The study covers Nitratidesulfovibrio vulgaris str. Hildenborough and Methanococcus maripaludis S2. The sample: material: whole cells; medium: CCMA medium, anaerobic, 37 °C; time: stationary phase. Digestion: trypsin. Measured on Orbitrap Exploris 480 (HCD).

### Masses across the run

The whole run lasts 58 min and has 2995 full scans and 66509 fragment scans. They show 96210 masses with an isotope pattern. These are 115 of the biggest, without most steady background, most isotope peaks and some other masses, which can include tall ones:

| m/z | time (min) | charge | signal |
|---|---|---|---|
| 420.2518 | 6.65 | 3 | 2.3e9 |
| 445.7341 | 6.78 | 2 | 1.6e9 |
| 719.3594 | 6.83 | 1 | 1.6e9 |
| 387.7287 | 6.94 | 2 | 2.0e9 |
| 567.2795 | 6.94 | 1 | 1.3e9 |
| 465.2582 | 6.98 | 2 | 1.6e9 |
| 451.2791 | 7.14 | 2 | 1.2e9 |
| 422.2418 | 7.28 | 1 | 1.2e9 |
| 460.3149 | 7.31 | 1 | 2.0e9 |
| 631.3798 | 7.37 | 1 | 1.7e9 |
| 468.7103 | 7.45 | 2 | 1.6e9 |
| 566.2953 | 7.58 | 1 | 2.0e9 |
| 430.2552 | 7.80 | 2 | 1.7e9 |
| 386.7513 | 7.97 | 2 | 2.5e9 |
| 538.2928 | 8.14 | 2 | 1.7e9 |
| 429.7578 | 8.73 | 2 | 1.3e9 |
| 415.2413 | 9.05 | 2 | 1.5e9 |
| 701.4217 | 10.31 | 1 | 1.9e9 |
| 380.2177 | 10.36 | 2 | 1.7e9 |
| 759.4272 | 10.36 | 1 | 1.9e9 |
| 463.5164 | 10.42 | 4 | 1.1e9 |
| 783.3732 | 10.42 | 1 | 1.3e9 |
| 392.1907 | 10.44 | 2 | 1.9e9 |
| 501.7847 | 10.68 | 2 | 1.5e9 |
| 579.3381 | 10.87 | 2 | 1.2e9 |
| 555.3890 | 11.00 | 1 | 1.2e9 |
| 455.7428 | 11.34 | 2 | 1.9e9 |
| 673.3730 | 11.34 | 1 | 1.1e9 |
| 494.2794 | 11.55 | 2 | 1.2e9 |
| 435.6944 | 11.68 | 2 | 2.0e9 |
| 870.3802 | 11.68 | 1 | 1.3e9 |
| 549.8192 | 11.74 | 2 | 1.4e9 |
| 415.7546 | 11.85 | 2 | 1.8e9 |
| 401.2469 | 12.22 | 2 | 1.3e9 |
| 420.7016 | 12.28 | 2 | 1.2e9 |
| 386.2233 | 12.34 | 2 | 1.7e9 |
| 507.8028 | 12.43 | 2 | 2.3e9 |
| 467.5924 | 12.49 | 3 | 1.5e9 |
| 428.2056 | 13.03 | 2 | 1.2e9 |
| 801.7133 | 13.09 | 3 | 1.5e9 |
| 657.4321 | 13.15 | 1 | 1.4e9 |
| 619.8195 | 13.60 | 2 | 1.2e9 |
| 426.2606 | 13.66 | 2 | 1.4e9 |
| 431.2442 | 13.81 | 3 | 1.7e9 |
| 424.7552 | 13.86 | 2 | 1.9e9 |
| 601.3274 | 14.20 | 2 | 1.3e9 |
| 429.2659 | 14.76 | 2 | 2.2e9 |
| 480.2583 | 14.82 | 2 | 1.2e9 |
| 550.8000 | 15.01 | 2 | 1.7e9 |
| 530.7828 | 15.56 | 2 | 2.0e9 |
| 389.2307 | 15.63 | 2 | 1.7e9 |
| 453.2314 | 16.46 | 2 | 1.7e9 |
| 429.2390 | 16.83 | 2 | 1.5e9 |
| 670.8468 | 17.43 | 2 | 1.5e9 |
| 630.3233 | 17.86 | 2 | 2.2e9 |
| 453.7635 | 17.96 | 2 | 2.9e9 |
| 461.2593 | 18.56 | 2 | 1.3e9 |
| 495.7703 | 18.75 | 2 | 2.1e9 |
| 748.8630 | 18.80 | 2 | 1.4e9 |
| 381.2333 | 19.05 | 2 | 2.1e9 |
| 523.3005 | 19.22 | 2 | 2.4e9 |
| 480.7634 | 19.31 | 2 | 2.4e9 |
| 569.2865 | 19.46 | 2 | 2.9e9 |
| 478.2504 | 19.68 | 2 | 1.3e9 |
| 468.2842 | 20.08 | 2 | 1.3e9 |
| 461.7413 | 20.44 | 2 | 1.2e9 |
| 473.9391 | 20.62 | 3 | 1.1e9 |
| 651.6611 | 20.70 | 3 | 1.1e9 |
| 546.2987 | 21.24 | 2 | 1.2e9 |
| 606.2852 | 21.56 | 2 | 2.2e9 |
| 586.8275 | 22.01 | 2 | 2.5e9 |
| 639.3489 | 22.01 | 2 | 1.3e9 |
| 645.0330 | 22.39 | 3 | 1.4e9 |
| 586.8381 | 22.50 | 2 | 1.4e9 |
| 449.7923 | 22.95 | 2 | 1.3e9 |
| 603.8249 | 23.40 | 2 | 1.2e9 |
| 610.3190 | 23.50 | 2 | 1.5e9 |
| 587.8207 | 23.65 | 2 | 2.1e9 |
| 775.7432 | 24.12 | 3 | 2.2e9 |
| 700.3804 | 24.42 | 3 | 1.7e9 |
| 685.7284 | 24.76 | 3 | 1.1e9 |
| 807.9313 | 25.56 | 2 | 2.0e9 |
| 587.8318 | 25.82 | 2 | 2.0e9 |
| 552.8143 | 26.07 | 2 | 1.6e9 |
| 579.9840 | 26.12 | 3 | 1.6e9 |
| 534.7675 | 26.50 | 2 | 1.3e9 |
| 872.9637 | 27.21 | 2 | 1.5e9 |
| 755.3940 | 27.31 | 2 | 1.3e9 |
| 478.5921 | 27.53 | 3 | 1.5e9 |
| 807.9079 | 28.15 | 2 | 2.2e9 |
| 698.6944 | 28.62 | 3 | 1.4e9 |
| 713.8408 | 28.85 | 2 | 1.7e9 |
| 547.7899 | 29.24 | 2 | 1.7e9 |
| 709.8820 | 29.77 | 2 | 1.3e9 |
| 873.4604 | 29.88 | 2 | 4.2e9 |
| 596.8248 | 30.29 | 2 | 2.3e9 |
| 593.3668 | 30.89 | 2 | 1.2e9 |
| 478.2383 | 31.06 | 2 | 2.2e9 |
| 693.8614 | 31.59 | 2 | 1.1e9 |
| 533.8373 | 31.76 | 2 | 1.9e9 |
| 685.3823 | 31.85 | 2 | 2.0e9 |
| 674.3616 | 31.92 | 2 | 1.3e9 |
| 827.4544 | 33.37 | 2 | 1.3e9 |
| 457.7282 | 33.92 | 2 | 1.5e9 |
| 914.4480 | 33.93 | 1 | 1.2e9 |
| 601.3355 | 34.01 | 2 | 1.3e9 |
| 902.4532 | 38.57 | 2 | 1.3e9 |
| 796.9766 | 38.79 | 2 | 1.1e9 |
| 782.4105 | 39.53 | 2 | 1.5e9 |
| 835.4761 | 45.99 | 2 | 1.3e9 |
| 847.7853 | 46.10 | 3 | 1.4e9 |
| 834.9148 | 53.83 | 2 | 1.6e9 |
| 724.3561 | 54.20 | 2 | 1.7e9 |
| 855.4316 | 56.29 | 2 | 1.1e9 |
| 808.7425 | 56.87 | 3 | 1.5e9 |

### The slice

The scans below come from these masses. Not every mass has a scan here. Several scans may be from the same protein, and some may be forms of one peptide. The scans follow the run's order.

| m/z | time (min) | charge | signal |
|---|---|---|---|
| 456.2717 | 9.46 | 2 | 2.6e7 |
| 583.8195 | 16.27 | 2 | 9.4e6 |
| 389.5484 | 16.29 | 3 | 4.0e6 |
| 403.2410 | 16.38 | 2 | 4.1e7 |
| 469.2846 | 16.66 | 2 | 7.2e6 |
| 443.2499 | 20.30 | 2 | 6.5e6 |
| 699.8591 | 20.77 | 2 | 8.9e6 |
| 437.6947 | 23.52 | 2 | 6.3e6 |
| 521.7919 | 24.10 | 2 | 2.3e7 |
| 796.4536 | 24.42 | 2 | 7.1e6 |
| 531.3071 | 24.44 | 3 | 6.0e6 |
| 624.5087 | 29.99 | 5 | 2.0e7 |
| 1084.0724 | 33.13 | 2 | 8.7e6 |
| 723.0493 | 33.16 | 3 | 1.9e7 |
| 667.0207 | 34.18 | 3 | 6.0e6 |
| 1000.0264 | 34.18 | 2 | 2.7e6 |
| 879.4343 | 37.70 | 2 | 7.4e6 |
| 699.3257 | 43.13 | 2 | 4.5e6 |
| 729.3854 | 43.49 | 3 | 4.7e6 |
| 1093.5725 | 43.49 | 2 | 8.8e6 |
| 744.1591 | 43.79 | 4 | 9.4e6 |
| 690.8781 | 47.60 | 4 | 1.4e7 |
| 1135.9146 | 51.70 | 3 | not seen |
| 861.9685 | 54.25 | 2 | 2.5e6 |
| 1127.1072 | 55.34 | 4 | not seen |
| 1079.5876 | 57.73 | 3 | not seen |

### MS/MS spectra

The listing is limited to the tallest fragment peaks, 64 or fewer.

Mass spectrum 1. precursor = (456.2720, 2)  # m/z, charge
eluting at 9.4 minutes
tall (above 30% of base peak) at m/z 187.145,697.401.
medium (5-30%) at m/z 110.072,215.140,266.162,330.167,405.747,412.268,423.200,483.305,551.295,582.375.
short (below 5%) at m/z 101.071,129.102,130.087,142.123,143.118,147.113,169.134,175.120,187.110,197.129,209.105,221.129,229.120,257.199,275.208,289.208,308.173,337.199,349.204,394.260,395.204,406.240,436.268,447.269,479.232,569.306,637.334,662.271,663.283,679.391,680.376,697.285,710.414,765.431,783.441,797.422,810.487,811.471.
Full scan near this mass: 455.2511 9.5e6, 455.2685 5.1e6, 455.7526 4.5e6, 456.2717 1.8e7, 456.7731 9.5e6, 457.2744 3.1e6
Sequence: KEHELKK, probability 90%
Source protein: Uncharacterized protein YlxW (UPF0749 family) (HNP92_000266, A0A7J9S2L2, Methanococcus maripaludis)
Matched peaks: y1 +K at 147.11, y2 +K at 275.21, y6 at 783.44, b3 +KEH at 395.20, b5 +EL at 637.33, b6 +K at 765.43, y1-H2O at 129.10, y1-NH3 at 130.09, y2-H2O at 257.20, precursor-H2O^2+ at 447.27, imm(H) at 110.07

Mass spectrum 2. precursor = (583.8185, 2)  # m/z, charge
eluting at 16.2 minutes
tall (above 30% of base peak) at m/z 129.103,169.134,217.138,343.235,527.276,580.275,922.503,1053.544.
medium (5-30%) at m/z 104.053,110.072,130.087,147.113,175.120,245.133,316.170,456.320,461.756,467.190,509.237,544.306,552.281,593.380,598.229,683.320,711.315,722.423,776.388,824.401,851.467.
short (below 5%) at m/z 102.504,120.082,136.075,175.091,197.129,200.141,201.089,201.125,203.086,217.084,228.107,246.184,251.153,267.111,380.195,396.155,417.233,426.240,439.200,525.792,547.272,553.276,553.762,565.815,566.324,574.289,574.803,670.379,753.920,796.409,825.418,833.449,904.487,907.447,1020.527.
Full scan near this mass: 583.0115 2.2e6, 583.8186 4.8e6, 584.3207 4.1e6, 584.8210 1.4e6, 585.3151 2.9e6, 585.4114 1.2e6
Sequence: IMAEEHLPVK, probability 99%
Source protein: Multidrug resistance protein, putative (DVU_0061, Q72G02, Nitratidesulfovibrio vulgaris)
Matched peaks: y1 +K at 147.11, y2 +V at 246.18, y3 +P at 343.24, y4 +L at 456.32, y5 +H at 593.38, y6 +E at 722.42, y7 +E at 851.47, y7^2+ at 426.24, y8 +A at 922.50, y8^2+ at 461.76, y9 +M at 1053.54, y9^2+ at 527.28, b2 +IM at 245.13, b3 +A at 316.17, b6 +EEH at 711.32, b7 +L at 824.40, b9 +PV at 1020.53, y1-H2O at 129.10, y1-NH3 at 130.09, y7-H2O at 833.45, y7-H2O^2+ at 417.23, y8-H2O at 904.49, a2 at 217.14, a6 at 683.32, a7 at 796.41, int. PV-CO at 169.13, int. MA-CO at 175.09, int. PV at 197.13, int. AE at 201.09, int. MA at 203.09, int. HL at 251.15, int. EH at 267.11, int. EHL at 380.20, int. EEH at 396.16, int. AEEH at 467.19, int. EEHL at 509.24, imm(M) at 104.05, imm(H) at 110.07

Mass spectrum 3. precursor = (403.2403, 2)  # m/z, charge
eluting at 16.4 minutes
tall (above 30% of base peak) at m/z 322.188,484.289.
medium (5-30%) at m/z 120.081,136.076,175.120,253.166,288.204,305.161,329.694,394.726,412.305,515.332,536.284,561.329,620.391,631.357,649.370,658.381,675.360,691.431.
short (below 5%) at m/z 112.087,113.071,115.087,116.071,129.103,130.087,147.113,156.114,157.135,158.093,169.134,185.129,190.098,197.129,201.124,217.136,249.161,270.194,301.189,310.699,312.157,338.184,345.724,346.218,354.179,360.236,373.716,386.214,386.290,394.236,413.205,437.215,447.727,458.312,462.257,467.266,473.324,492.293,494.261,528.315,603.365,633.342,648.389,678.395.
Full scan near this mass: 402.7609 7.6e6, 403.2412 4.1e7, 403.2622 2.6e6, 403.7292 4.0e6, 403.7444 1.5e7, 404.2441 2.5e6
Sequence: AGGKGFLR, probability 95%
Source protein: corrinoid adenosyltransferase (cobO, Q72C81, Nitratidesulfovibrio vulgaris)
Matched peaks: y1 +R at 175.12, y2 +L at 288.20, y4 +GF at 492.29, y5 +K at 620.39, y5^2+ at 310.70, b7 at 631.36, y2-H2O at 270.19, y5-NH3 at 603.37, b5-NH3 at 354.18, a3 at 158.09, precursor-H2O^2+ at 394.24, precursor-NH3^2+ at 394.73, imm(R-NH3) at 112.09, imm(F) at 120.08

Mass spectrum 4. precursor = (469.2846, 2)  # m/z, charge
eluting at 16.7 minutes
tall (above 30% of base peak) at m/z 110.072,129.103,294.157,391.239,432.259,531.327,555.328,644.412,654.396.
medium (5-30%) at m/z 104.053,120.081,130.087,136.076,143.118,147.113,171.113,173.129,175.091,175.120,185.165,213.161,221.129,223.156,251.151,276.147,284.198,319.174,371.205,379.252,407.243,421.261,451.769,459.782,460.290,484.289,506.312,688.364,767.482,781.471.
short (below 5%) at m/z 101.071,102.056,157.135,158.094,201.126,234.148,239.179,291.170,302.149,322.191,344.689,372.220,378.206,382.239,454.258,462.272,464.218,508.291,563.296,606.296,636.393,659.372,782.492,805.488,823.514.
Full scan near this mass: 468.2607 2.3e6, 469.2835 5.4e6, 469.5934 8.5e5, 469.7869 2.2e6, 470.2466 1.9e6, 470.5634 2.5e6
Sequence: GVHLVLSGR, probability 99%
Source protein: corrinoid adenosyltransferase (cobO, Q72C81, Nitratidesulfovibrio vulgaris)
Matched peaks: y1 +R at 175.12, y3 +SG at 319.17, y4 +L at 432.26, y5 +V at 531.33, y6 +L at 644.41, y7 +H at 781.47, y7^2+ at 391.24, b3 +GVH at 294.16, b4 +L at 407.24, b5 +V at 506.31, y1-NH3 at 158.09, y3-NH3 at 302.15, b3-H2O at 276.15, a2 at 129.10, int. LS-CO at 173.13, int. LV-CO at 185.17, int. LS at 201.13, int. LV at 213.16, int. HL-CO at 223.16, int. HL at 251.15, imm(H) at 110.07
Further peaks fit a co-eluting peptide: GLIVAIHSK [z=2] - y1 at 147.11, b2 at 171.11, b3 at 284.20, y3 at 371.21, y4 at 484.29, y5 at 555.33, y6 at 654.40, y7 at 767.48

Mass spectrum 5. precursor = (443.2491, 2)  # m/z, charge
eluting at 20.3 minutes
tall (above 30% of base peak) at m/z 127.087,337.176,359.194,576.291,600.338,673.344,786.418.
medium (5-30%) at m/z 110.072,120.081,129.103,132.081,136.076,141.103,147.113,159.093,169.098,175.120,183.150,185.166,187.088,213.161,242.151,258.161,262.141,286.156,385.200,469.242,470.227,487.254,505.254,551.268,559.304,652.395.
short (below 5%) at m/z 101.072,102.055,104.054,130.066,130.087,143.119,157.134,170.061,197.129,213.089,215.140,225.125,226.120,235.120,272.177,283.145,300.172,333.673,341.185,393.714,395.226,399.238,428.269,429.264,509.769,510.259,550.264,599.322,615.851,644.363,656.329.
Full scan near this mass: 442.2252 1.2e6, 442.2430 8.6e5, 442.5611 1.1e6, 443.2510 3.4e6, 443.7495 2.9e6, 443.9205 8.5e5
Sequence: VWLQPDK, probability 98%
Source protein: Multidrug resistance protein, putative (DVU_0061, Q72G02, Nitratidesulfovibrio vulgaris)
Matched peaks: y1 +K at 147.11, y2 +D at 262.14, y3 +P at 359.19, y4 +Q at 487.25, y5 +L at 600.34, y6 +W at 786.42, y6^2+ at 393.71, b2 +VW at 286.16, b3 +L at 399.24, y1-H2O at 129.10, y1-NH3 at 130.09, y3-H2O at 341.19, y4-H2O at 469.24, y4-NH3 at 470.23, y6-NH3^2+ at 385.20, a2 at 258.16, int. PD at 213.09, int. QP at 226.12, int. LQ at 242.15, int. WL-CO at 272.18, int. WL at 300.17, imm(Q) at 101.07, imm(W) at 159.09

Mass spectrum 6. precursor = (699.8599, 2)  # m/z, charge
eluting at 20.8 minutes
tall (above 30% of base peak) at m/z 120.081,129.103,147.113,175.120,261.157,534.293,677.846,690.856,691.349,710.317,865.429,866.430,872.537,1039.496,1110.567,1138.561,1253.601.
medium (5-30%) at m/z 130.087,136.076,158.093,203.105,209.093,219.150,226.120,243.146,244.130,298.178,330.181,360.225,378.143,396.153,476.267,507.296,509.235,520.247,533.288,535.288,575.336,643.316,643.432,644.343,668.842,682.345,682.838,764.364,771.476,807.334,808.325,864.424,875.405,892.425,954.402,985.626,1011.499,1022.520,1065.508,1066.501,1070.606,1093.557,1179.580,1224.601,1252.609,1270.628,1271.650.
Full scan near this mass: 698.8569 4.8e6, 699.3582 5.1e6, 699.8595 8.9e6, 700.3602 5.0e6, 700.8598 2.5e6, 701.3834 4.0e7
Sequence: ELTYKNM[+15.9949]ELNK, probability 50%; or none of these, probability 50%
Source protein: Uncharacterized protein (HNP86_001096, A0A7J9NUJ5, Methanococcus maripaludis), if the peptide is right
Matched peaks: y1 +K at 147.11, y2 +N at 261.16, y6 at 764.36, y1-H2O at 129.10, y1-NH3 at 130.09, y2-H2O at 243.15, y2-NH3 at 244.13, imm(Y) at 136.08

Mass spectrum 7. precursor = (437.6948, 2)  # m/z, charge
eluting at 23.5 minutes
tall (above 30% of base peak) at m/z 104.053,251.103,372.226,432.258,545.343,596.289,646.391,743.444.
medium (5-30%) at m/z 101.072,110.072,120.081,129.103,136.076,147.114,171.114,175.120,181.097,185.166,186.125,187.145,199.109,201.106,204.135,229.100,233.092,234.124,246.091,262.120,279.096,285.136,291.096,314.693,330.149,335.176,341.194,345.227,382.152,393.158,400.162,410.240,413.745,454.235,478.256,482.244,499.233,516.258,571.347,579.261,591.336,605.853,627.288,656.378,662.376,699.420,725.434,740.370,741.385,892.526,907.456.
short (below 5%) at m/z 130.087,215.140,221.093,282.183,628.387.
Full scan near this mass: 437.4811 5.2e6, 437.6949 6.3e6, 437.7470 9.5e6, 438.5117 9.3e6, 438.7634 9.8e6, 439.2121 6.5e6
Sequence: DYNFMGK, probability 99%
Source protein: Multidrug resistance protein, putative (DVU_0061, Q72G02, Nitratidesulfovibrio vulgaris)
Matched peaks: y1 +K at 147.11, y2 +G at 204.14, y3 +M at 335.18, y4 +F at 482.24, y5 +N at 596.29, b2 +DY at 279.10, y1-H2O at 129.10, y1-NH3 at 130.09, y2-H2O at 186.13, y5-NH3 at 579.26, a2 at 251.10, int. NFM at 393.16, imm(M) at 104.05, imm(F) at 120.08, imm(Y) at 136.08
Further peaks fit a co-eluting peptide: HFDVQLVGGMALHHGK [z=4] - b2 at 285.14, y3 at 341.19, b3 at 400.16, y4 at 478.26, b4 at 499.23, y5 at 591.34, b5 at 627.29, y6 at 662.38, b6 at 740.37, y9 at 907.46

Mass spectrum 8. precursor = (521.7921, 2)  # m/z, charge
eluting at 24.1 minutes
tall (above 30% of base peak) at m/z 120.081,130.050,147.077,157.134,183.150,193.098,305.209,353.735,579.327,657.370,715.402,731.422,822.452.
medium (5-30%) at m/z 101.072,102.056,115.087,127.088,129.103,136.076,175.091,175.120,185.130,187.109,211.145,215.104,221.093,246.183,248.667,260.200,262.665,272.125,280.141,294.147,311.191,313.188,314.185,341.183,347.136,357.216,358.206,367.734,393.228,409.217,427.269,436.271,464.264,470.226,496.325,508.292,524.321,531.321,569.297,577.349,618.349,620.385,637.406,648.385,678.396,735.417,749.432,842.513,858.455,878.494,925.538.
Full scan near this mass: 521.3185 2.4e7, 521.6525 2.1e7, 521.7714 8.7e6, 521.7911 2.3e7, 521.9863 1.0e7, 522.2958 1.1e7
Sequence: ALAAHIATFQ, probability 98%
Source protein: Cytochrome c553 (DVU_3041, Q726R5, Nitratidesulfovibrio vulgaris)
Matched peaks: y1 +Q at 147.08, y2 +F at 294.15, y8 at 858.46, b2 +AL at 185.13, b5 +AAH at 464.26, b6 +I at 577.35, b7 +A at 648.39, b8 +T at 749.43, y1-NH3 at 130.05, b8-H2O at 731.42, b9-H2O at 878.49, a2 at 157.13, a5 at 436.27, int. AAH at 280.14, int. LAAH at 393.23, imm(Q) at 101.07, imm(F) at 120.08
Further peaks fit a co-eluting peptide: IGKQPIPIPSGVEVK [z=3] - y2 at 246.18, b4 at 427.27, b5 at 524.32, y6 at 618.35, b6 at 637.41, y7 at 715.40, y9 at 925.54

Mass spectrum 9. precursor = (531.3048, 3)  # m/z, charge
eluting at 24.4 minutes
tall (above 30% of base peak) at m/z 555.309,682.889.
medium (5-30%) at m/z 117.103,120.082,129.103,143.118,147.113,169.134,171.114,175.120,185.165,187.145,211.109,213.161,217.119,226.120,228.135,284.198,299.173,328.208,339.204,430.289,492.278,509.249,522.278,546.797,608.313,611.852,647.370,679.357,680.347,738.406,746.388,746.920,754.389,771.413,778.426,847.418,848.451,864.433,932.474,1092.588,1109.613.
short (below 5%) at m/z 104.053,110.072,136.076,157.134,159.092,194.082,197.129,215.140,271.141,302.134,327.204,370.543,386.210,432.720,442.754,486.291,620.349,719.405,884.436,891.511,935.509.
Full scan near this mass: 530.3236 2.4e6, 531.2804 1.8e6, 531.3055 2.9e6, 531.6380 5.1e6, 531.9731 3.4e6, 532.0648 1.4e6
Sequence: VQAALPQLPEDVRR, probability 99%
Source protein: Multidrug resistance protein, putative (DVU_0061, Q72G02, Nitratidesulfovibrio vulgaris)
Matched peaks: y1 +R at 175.12, y3 +VR at 430.29, y6 +PED at 771.41, y6^2+ at 386.21, y7^2+ +L at 442.75, y9 +PQ at 1109.61, y9^2+ at 555.31, y10^2+ +L at 611.85, y11^2+ +A at 647.37, y12^2+ +A at 682.89, y13^2+ +Q at 746.92, b2 +VQ at 228.14, b3 +A at 299.17, y6-NH3 at 754.39, y9-NH3 at 1092.59, y9-NH3^2+ at 546.80, y13-NH3^2+ at 738.41, b2-NH3 at 211.11, int. PQ at 226.12, int. QAA at 271.14, int. LPQ at 339.20

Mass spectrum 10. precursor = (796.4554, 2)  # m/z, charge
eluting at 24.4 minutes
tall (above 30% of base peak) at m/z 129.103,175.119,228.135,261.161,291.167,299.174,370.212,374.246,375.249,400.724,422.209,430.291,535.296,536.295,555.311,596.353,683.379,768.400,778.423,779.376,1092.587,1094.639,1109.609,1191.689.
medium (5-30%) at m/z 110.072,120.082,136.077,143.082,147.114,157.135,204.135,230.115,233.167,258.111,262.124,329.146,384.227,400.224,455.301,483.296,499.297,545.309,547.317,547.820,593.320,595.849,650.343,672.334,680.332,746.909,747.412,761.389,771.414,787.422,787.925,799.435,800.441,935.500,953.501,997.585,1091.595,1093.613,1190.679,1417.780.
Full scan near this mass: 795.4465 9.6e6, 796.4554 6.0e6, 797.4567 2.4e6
The same neutral mass as scan 9, at another charge and at about the same time. Shared peaks include that scan's b2, b3, y1, y3, y6, y9, y9^2+ and y13^2+.
Sequence: VQAALPQLPEDVRR, probability 99%
Source protein: Multidrug resistance protein, putative (DVU_0061, Q72G02, Nitratidesulfovibrio vulgaris)
Matched peaks: y1 +R at 175.12, y3 +VR at 430.29, y4 +D at 545.31, y6 +PE at 771.41, y9 +PQL at 1109.61, y9^2+ at 555.31, y13^2+ at 746.91, b2 +VQ at 228.14, b3 +A at 299.17, b4 +A at 370.21, b5 +L at 483.30, b13 at 1417.78, y9-H2O at 1091.60, y9-NH3 at 1092.59, a5 at 455.30, precursor-NH3^2+ at 787.93, int. QAAL at 384.23, int. PQLPED at 680.33, y13^2+ 13C at 747.41

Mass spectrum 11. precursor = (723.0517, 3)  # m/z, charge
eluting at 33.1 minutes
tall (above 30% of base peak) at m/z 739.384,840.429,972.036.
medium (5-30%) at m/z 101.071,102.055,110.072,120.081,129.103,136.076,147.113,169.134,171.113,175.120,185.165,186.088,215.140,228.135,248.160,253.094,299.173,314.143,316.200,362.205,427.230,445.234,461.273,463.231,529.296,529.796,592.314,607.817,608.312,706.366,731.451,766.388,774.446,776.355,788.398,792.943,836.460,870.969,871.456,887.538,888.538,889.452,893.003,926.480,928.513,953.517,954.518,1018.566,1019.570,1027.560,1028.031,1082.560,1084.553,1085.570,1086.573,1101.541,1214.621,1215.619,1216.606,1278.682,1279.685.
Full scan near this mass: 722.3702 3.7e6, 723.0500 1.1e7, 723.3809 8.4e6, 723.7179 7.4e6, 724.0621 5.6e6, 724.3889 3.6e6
Sequence: IGQQPLHDPVELTFMVNTK, probability 99%
Source protein: Multidrug resistance protein, putative (DVU_0061, Q72G02, Nitratidesulfovibrio vulgaris)
Matched peaks: y1 +K at 147.11, y2 +T at 248.16, y3 +N at 362.21, y4 +V at 461.27, y5 +M at 592.31, y6 +F at 739.38, y7 +T at 840.43, y8 +L at 953.52, y9 +E at 1082.56, y11 +PV at 1278.68, b2 +IG at 171.11, b3 +Q at 299.17, b4 +Q at 427.23, b8 at 889.45, b8^2+ at 445.23, b10 +PV at 1085.57, b11 +E at 1214.62, b11^2+ at 607.82, y1-H2O at 129.10, y16-NH3^2+ at 926.48, b13-NH3^2+ at 706.37, int. PLHD at 463.23, imm(Q) at 101.07, imm(E) at 102.06, imm(H) at 110.07, imm(F) at 120.08, y8 13C at 954.52, b10 13C at 1086.57, b11 13C at 1215.62, y11 13C at 1279.69

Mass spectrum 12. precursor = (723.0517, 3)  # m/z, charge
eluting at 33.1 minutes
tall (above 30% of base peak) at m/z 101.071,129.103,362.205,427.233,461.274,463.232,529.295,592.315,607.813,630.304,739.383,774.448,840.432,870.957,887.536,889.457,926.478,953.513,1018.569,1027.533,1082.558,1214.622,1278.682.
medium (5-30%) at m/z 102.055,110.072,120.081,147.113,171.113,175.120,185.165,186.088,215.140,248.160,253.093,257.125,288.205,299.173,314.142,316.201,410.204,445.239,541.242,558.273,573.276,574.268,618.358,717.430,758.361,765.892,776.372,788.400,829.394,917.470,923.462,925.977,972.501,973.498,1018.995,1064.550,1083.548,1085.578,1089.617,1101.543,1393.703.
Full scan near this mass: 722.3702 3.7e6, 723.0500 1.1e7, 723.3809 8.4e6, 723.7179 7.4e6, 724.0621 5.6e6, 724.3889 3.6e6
The same precursor as scan 11 and at about the same time. Recurring here: scan 11's y3, y4, y5, y6, y7, y8, y9 and y11.
Sequence: IGQQPLHDPVELTFMVNTK, probability 99%
Source protein: Multidrug resistance protein, putative (DVU_0061, Q72G02, Nitratidesulfovibrio vulgaris)
Matched peaks: y1 +K at 147.11, y2 +T at 248.16, y3 +N at 362.21, y4 +V at 461.27, y5 +M at 592.32, y6 +F at 739.38, y7 +T at 840.43, y8 +L at 953.51, y9 +E at 1082.56, y11 +PV at 1278.68, y12 +D at 1393.70, y13^2+ +H at 765.89, y15^2+ +PL at 870.96, y18^2+ +GQQ at 1027.53, b2 +IG at 171.11, b3 +Q at 299.17, b4 +Q at 427.23, b8 at 889.46, b10 +PV at 1085.58, b11 +E at 1214.62, b11^2+ at 607.81, y1-H2O at 129.10, y9-H2O at 1064.55, y16-H2O^2+ at 925.98, y16-NH3^2+ at 926.48, b4-NH3 at 410.20, int. GQ at 186.09, int. LT at 215.14, int. HD at 253.09, int. QQ at 257.13, int. PLHD at 463.23, imm(Q) at 101.07, imm(E) at 102.06, imm(H) at 110.07, imm(F) at 120.08
Further peaks fit a co-eluting peptide: LGANAMLGVSLATAR [z=2] - y1 at 175.12, b6 at 558.27, y6 at 618.36, y7 at 717.43, y8 at 774.45, y9 at 887.54, y10 at 1018.57, y11 at 1089.62

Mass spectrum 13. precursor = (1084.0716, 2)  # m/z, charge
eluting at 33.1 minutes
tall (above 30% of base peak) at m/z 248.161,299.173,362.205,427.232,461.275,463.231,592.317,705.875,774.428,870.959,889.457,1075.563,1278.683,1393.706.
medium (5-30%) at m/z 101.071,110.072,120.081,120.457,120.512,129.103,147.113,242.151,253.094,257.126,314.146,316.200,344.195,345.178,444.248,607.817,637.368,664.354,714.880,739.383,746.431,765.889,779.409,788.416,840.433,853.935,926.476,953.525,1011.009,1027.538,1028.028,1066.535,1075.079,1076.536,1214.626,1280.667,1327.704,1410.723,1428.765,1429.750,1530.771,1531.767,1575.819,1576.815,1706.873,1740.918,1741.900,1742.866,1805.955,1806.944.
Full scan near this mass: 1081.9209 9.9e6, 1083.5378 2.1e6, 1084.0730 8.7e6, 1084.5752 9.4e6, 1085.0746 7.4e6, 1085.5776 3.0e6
Same neutral mass as scan 11, in a different charge state and at about the same time. Recurring here: scan 11's y2, y3, y4, y5, y6, y7, y8 and y11.
Sequence: IGQQPLHDPVELTFMVNTK, probability 99%
Source protein: Multidrug resistance protein, putative (DVU_0061, Q72G02, Nitratidesulfovibrio vulgaris)
Matched peaks: y1 +K at 147.11, y2 +T at 248.16, y3 +N at 362.21, y4 +V at 461.28, y5 +M at 592.32, y6 +F at 739.38, y7 +T at 840.43, y8 +L at 953.53, y11 +PVE at 1278.68, y12 +D at 1393.71, y13 +H at 1530.77, y13^2+ at 765.89, y15 +PL at 1740.92, y15^2+ at 870.96, y18^2+ +GQQ at 1027.54, b3 +IGQ at 299.17, b4 +Q at 427.23, b6 +PL at 637.37, b7 +H at 774.43, b8 +D at 889.46, b11 +PVE at 1214.63, b11^2+ at 607.82, b12 +L at 1327.70, b12^2+ at 664.35, b13 +T at 1428.77, b13^2+ at 714.88, b14 +F at 1575.82, b14^2+ at 788.42, b15 +M at 1706.87, b15^2+ at 853.94, b16 +V at 1805.96, b18^2+ +NT at 1011.01, y1-H2O at 129.10, y3-H2O at 344.20, y3-NH3 at 345.18, y4-NH3 at 444.25, y16-NH3^2+ at 926.48, b13-H2O^2+ at 705.88, b14-H2O^2+ at 779.41, a7 at 746.43, precursor-H2O^2+ at 1075.08, precursor-NH3^2+ at 1075.56, int. HD at 253.09, int. QQ at 257.13, int. GQQ at 314.15, int. PLHD at 463.23, imm(Q) at 101.07, imm(H) at 110.07, imm(F) at 120.08, y13 13C at 1531.77, b14 13C at 1576.82, b16 13C at 1806.94

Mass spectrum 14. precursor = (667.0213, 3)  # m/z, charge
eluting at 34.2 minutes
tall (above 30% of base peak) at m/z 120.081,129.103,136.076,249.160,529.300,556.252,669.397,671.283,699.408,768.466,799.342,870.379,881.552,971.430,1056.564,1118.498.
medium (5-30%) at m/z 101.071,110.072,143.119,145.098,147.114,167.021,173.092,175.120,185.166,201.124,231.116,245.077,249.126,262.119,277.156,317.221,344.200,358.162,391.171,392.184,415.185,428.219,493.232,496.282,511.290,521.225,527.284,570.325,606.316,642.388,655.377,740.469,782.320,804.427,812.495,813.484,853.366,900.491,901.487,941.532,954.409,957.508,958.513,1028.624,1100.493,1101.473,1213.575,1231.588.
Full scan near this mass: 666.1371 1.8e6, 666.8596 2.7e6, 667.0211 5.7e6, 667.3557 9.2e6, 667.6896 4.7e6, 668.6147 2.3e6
Sequence: LKGVGDVVLFTAQDYSMR, probability 99%
Source protein: Multidrug resistance protein, putative (DVU_0061, Q72G02, Nitratidesulfovibrio vulgaris)
Matched peaks: y1 +R at 175.12, y4 +YSM at 556.25, y5 +D at 671.28, y6 +Q at 799.34, y7 +A at 870.38, y8 +T at 971.43, y9 +F at 1118.50, y10 +L at 1231.59, b6 at 570.33, b7 +V at 669.40, b8 +V at 768.47, b9 +L at 881.55, b10 +F at 1028.62, y6-NH3 at 782.32, y6-H2O^2+ at 391.17, y7-NH3 at 853.37, y8-NH3 at 954.41, y9-H2O at 1100.49, y9-NH3 at 1101.47, y10-H2O at 1213.58, b6-NH3^2+ at 277.16, a8 at 740.47, int. TA-CO at 145.10, int. TA at 173.09, int. FT-H2O at 231.12, int. FT at 249.13, imm(Q) at 101.07, imm(F) at 120.08, imm(Y) at 136.08
Further peaks fit a co-eluting peptide: YLDEIGIPDLGK [z=2] - y1 at 147.11, y3 at 317.22, b3 at 392.18, b4 at 521.23, y5 at 529.30, y6 at 642.39, y7 at 699.41, y8 at 812.50, y9 at 941.53, y10 at 1056.56

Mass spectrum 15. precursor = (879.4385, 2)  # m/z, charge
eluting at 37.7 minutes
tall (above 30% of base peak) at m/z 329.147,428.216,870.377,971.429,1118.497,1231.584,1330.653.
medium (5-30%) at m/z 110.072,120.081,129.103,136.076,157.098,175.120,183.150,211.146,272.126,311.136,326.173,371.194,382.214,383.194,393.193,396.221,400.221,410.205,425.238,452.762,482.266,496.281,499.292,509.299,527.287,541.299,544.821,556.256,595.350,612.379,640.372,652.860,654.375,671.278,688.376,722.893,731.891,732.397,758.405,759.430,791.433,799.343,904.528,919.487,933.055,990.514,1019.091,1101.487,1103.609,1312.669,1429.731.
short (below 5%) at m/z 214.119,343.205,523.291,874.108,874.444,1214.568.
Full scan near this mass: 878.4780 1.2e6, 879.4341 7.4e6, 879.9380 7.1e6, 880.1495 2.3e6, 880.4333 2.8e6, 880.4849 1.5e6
Against scan 14, this peptide measures about 241.18 Da lighter. Shared peaks include scan 14's y1, y4, y6, y7, y8, y9 and y10. Shifted by that mass: that scan's b6 to 329.15 (b4 here), b7 to 428.22 (b5 here), b8 to 527.29 (b6 here), b9 to 640.37 (b7 here).
Sequence: GVGDVVLFTAQDYSMR, probability 99%
Source protein: Multidrug resistance protein, putative (DVU_0061, Q72G02, Nitratidesulfovibrio vulgaris)
Matched peaks: y1 +R at 175.12, y3 +SM at 393.19, y4 +Y at 556.26, y6 +QD at 799.34, y7 +A at 870.38, y8 +T at 971.43, y9 +F at 1118.50, y10 +L at 1231.58, y11 +V at 1330.65, y12 +V at 1429.73, b2 +GV at 157.10, b3 +G at 214.12, b4 +D at 329.15, b5 +V at 428.22, b6 +V at 527.29, b7 +L at 640.37, b4-H2O at 311.14, b5-H2O at 410.21, a2 at 129.10, a5 at 400.22, a6 at 499.29, int. VGD at 272.13, int. VGDV at 371.19, imm(F) at 120.08, imm(Y) at 136.08

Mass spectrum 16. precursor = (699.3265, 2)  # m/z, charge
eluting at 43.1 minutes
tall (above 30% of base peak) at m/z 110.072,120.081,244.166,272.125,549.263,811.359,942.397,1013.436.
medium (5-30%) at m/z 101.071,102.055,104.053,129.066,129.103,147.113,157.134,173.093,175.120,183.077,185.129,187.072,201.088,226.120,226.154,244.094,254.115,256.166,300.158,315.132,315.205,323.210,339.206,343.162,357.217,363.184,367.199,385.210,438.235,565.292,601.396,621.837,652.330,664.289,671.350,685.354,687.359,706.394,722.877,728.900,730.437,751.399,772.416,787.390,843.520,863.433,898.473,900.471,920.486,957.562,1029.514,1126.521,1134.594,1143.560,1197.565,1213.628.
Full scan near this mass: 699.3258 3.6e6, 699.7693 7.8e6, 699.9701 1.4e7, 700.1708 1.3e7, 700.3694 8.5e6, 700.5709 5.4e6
Sequence: EAALAMFDWGMR, probability 99%
Source protein: corrinoid adenosyltransferase (cobO, Q72C81, Nitratidesulfovibrio vulgaris)
Matched peaks: y1 +R at 175.12, y3 +GM at 363.18, y4 +W at 549.26, y5 +D at 664.29, y6 +F at 811.36, y7 +M at 942.40, y8 +A at 1013.44, y9 +L at 1126.52, y10 +A at 1197.57, b2 +EA at 201.09, b3 +A at 272.13, b4 +L at 385.21, b2-H2O at 183.08, b3-H2O at 254.12, b4-H2O at 367.20, b5-H2O at 438.24, a1 at 102.06, a2 at 173.09, a4 at 357.22, int. AL-CO at 157.13, int. AL at 185.13, int. AAL at 256.17, imm(M) at 104.05, imm(F) at 120.08
Further peaks fit a co-eluting peptide: AGDALLFAHGFNIHFGQIEPPKDVDVFMIAPK [z=5] - b2 at 129.07, y1 at 147.11, b3 at 244.09, y2 at 244.17, b4 at 315.13, y3 at 315.21, y6 at 706.39, y10 at 1134.59

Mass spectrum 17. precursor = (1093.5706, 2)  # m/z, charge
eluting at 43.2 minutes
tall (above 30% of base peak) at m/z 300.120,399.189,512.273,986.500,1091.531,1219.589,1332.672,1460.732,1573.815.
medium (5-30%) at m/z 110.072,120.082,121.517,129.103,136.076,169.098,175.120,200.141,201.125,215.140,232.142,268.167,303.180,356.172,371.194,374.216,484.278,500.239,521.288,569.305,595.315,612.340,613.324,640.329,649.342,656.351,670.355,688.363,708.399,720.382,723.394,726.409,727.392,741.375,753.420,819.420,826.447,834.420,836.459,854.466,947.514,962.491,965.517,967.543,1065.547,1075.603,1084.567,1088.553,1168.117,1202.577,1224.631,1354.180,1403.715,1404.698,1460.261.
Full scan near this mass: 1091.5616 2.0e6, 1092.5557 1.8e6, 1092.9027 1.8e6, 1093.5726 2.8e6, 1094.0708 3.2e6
Sequence: LTPSDVIGAIQEQNAQFAAGR, probability 99%
Source protein: Multidrug resistance protein, putative (DVU_0061, Q72G02, Nitratidesulfovibrio vulgaris)
Matched peaks: y1 +R at 175.12, y2 +G at 232.14, y3 +A at 303.18, y4 +A at 374.22, y5 +F at 521.29, y6 +Q at 649.34, y7 +A at 720.38, y8 +N at 834.42, y9 +Q at 962.49, y10 +E at 1091.53, y11 +Q at 1219.59, y12 +I at 1332.67, y13 +A at 1403.72, y14 +G at 1460.73, y15 +I at 1573.82, y19^2+ at 986.50, b2 +LT at 215.14, b6 at 613.32, b7 +I at 726.41, b9 +GA at 854.47, b10 +I at 967.54, y11-NH3 at 1202.58, b6-H2O at 595.32, b7-H2O at 708.40, b9-H2O at 836.46, precursor-H2O^2+ at 1084.57, int. PSD at 300.12, int. IQE at 371.19, int. PSDV at 399.19, int. PSDVI at 512.27, imm(F) at 120.08

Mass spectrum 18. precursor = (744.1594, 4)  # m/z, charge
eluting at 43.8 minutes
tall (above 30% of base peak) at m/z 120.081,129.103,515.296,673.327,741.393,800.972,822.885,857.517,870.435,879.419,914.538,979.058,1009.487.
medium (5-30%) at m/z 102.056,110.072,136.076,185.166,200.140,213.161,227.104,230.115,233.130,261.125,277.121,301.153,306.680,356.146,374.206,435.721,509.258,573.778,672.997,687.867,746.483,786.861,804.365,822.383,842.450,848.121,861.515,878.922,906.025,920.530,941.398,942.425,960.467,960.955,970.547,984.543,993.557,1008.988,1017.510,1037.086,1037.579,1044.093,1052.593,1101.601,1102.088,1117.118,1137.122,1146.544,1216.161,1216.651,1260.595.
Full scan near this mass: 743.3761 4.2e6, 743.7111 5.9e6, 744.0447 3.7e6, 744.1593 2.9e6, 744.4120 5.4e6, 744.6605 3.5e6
Sequence: GRLSTPEEFENIILRVEEDGSTLKLK, probability 90%
Source protein: Multidrug resistance protein, putative (DVU_0061, Q72G02, Nitratidesulfovibrio vulgaris)
Matched peaks: y7 at 746.48, y8 +D at 861.52, y14^2+ at 800.97, y15^2+ +I at 857.52, y16^2+ +N at 914.54, y17^2+ +E at 979.06, y18^2+ +F at 1052.59, y19^2+ +E at 1117.12, b5 at 515.30, b6^2+ +P at 306.68, b7 +E at 741.39, b8 +E at 870.44, b8^2+ at 435.72, b9 +F at 1017.51, b9^2+ at 509.26, b10 +E at 1146.54, b10^2+ at 573.78, b11 +N at 1260.60, y1-H2O at 129.10, y10-H2O at 1101.60, y16-NH3^2+ at 906.03, y17-NH3^2+ at 970.55, y18-NH3^2+ at 1044.09, int. PE at 227.10, int. EF at 277.12, int. PEE at 356.15, imm(E) at 102.06, imm(F) at 120.08

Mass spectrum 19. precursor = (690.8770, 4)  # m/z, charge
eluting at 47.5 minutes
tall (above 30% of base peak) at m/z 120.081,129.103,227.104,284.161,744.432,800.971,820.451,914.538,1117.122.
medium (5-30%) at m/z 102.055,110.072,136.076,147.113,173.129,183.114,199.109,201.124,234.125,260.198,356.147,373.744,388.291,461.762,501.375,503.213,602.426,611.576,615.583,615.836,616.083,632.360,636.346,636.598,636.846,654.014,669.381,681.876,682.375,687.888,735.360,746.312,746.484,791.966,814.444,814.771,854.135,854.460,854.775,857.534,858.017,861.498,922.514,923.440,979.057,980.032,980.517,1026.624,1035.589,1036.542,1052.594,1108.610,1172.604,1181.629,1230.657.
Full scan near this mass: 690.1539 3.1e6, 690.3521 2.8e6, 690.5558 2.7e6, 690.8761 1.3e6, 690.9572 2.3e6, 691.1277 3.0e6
Relative to scan 18, the neutral mass is about 213.13 Da lighter. The peaks in common include scan 18's y7, y8, y14^2+, y16^2+, y17^2+, y18^2+ and y19^2+.
Sequence: LSTPEEFENIILRVEEDGSTLKLK, probability 99%
Source protein: Multidrug resistance protein, putative (DVU_0061, Q72G02, Nitratidesulfovibrio vulgaris)
Matched peaks: y1 +K at 147.11, y2 +L at 260.20, y3 +K at 388.29, y4 +L at 501.38, y5 +T at 602.43, y7 +GS at 746.48, y7^2+ at 373.74, y8 +D at 861.50, y12^2+ at 687.89, y13^2+ +L at 744.43, y14^2+ +I at 800.97, y16^2+ +NI at 914.54, y17^2+ +E at 979.06, y18^2+ +F at 1052.59, y19^2+ +E at 1117.12, y20^2+ +E at 1181.63, y21^3+ +P at 820.45, y21^4+ at 615.58, y22^3+ +T at 854.14, b2 +LS at 201.12, y1-H2O at 129.10, y14-H2O^2+ at 791.97, y19-NH3^2+ at 1108.61, y20-H2O^2+ at 1172.60, b2-H2O at 183.11, b3-H2O at 284.16, a2 at 173.13, int. TP at 199.11, int. PE at 227.10, int. PEE at 356.15, int. PEEF at 503.21, imm(E) at 102.06, imm(F) at 120.08, y21^4+ 13C at 615.84, y21^4+ 13C2 at 616.08

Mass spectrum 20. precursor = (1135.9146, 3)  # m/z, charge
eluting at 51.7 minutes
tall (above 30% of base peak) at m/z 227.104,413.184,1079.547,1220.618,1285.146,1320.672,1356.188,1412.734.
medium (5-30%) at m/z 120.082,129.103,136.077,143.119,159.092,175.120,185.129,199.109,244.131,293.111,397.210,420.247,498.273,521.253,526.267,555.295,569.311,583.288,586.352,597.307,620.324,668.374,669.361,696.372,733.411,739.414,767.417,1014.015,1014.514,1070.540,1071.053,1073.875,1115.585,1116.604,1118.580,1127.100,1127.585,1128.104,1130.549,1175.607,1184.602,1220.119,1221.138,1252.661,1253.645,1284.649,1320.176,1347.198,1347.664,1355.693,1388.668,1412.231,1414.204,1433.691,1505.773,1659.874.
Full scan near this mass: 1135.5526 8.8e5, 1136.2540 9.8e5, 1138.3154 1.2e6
Sequence: GLPEWLAAEADLITEMGEVKHPWQQGVTATK, probability 90%
Source protein: corrinoid adenosyltransferase (cobO, Q72C81, Nitratidesulfovibrio vulgaris)
Matched peaks: y4 at 420.25, y10 at 1115.59, y11 +H at 1252.66, y18^2+ at 1014.02, y19^2+ +I at 1070.54, y20^2+ +L at 1127.10, y21^2+ +D at 1184.60, y22^2+ +A at 1220.12, y23^2+ +E at 1284.65, y24^2+ +A at 1320.18, y25^2+ +A at 1355.69, y26^2+ +L at 1412.23, b4 at 397.21, b5 +W at 583.29, b6 +L at 696.37, b7 +A at 767.42, y1-H2O at 129.10, y20-NH3^2+ at 1118.58, y21-H2O^2+ at 1175.61, y25-NH3^2+ at 1347.20, a2 at 143.12, a5 at 555.30, a7 at 739.41, int. PEW at 413.18, int. LPEW at 526.27, int. PEWLA at 597.31, imm(W) at 159.09, y18^2+ 13C at 1014.51, y22^2+ 13C at 1220.62, y24^2+ 13C at 1320.67

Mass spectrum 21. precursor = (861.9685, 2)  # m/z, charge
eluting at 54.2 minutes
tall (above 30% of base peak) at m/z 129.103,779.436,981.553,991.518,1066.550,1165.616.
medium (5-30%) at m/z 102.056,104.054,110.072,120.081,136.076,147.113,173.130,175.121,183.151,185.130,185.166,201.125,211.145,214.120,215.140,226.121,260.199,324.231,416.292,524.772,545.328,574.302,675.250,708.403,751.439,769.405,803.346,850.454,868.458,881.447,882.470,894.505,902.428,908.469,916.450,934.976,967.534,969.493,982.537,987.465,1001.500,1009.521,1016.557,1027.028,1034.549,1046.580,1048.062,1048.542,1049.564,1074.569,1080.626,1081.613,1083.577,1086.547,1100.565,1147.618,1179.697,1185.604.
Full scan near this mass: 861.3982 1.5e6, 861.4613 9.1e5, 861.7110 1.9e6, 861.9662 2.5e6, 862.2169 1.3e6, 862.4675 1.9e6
Sequence: no confident match
A peptide near this m/z would explain some peaks: IPLLGQEMVVVKLDTDDDLAIVGTEAYEGVIK [z=4] - y1 at 147.11, b2 at 211.15, y2 at 260.20, y5 at 545.33, b7 at 751.44, b8 at 882.47, y8 at 908.47, y9 at 1009.52, y11 at 1165.62

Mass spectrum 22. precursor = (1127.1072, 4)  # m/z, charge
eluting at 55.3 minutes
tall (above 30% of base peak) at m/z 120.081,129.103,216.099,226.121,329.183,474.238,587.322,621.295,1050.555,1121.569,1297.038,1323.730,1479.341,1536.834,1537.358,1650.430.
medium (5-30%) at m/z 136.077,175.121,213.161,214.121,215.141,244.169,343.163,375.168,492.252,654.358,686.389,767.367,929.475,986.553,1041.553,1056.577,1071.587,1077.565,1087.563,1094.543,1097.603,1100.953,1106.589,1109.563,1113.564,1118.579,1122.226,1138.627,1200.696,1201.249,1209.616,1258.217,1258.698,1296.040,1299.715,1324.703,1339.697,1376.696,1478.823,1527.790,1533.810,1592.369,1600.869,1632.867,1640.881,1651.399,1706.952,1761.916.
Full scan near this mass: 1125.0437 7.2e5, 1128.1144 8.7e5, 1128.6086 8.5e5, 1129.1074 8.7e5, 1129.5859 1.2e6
Sequence: no reliable match

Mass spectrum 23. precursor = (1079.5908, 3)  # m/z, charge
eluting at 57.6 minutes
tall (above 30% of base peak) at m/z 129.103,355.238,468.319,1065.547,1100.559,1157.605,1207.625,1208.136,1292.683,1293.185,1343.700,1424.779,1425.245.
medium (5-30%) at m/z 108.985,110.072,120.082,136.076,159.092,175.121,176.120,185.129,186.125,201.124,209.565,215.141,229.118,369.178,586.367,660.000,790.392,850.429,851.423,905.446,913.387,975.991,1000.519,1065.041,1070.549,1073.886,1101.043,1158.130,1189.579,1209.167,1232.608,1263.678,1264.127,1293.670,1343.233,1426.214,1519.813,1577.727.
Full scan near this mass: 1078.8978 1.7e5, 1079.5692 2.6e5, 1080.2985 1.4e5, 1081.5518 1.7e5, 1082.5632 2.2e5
Sequence: no peptide assigned

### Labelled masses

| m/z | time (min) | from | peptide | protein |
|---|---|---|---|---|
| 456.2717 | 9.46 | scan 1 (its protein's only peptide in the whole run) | KEHELKK | Uncharacterized protein YlxW (UPF0749 family) (A0A7J9S2L2) (rests on one peptide) |
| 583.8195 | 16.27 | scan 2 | IMAEEHLPVK | Multidrug resistance protein, putative (Q72G02) |
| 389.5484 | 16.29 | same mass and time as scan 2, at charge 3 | IMAEEHLPVK | Multidrug resistance protein, putative (Q72G02) |
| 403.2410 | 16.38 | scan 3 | AGGKGFLR | cobO |
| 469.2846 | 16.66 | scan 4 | GVHLVLSGR | cobO |
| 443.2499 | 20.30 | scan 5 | VWLQPDK | Multidrug resistance protein, putative (Q72G02) |
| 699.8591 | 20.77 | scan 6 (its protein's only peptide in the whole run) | ELTYKNM[+15.9949]ELNK (uncertain) | Uncharacterized protein (A0A7J9NUJ5), if the peptide is right (rests on one peptide) |
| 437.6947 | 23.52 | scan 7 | DYNFMGK | Multidrug resistance protein, putative (Q72G02) |
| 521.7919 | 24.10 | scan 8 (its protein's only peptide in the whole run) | ALAAHIATFQ | Cytochrome c553 (Q726R5) (rests on one peptide) |
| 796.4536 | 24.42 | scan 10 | VQAALPQLPEDVRR | Multidrug resistance protein, putative (Q72G02) |
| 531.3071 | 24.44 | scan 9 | VQAALPQLPEDVRR | Multidrug resistance protein, putative (Q72G02) |
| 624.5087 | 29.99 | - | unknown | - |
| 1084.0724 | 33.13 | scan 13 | IGQQPLHDPVELTFMVNTK | Multidrug resistance protein, putative (Q72G02) |
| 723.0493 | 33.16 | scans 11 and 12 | IGQQPLHDPVELTFMVNTK | Multidrug resistance protein, putative (Q72G02) |
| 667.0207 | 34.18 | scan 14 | LKGVGDVVLFTAQDYSMR | Multidrug resistance protein, putative (Q72G02) |
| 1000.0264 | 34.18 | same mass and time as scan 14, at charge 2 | LKGVGDVVLFTAQDYSMR | Multidrug resistance protein, putative (Q72G02) |
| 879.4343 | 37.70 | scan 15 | GVGDVVLFTAQDYSMR | Multidrug resistance protein, putative (Q72G02) |
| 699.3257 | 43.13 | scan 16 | EAALAMFDWGMR | cobO |
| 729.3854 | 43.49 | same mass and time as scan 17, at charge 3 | LTPSDVIGAIQEQNAQFAAGR | Multidrug resistance protein, putative (Q72G02) |
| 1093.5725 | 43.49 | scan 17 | LTPSDVIGAIQEQNAQFAAGR | Multidrug resistance protein, putative (Q72G02) |
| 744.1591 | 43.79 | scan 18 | GRLSTPEEFENIILRVEEDGSTLKLK | Multidrug resistance protein, putative (Q72G02) |
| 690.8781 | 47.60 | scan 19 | LSTPEEFENIILRVEEDGSTLKLK | Multidrug resistance protein, putative (Q72G02) |
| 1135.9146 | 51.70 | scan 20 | GLPEWLAAEADLITEMGEVKHPWQQGVTATK | cobO |
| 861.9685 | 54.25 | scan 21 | unknown | - |
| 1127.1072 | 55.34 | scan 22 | unknown | - |
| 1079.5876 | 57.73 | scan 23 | unknown | - |

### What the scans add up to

- Scans 2, 5, 7, 9, 10, 11, 12, 13, 14, 15, 17, 18 and 19: 10 peptides of Multidrug resistance protein, putative (DVU_0061, Q72G02, Nitratidesulfovibrio vulgaris). These scans cover residues 112-125, 170-194, 200-265, 276-282 and 421-430 of its 1046 residues.
- Scans 3, 4, 16 and 20: 4 peptides of corrinoid adenosyltransferase (cobO, Q72C81, Nitratidesulfovibrio vulgaris). These scans cover residues 58-65, 75-86 and 124-163 of its 167 residues.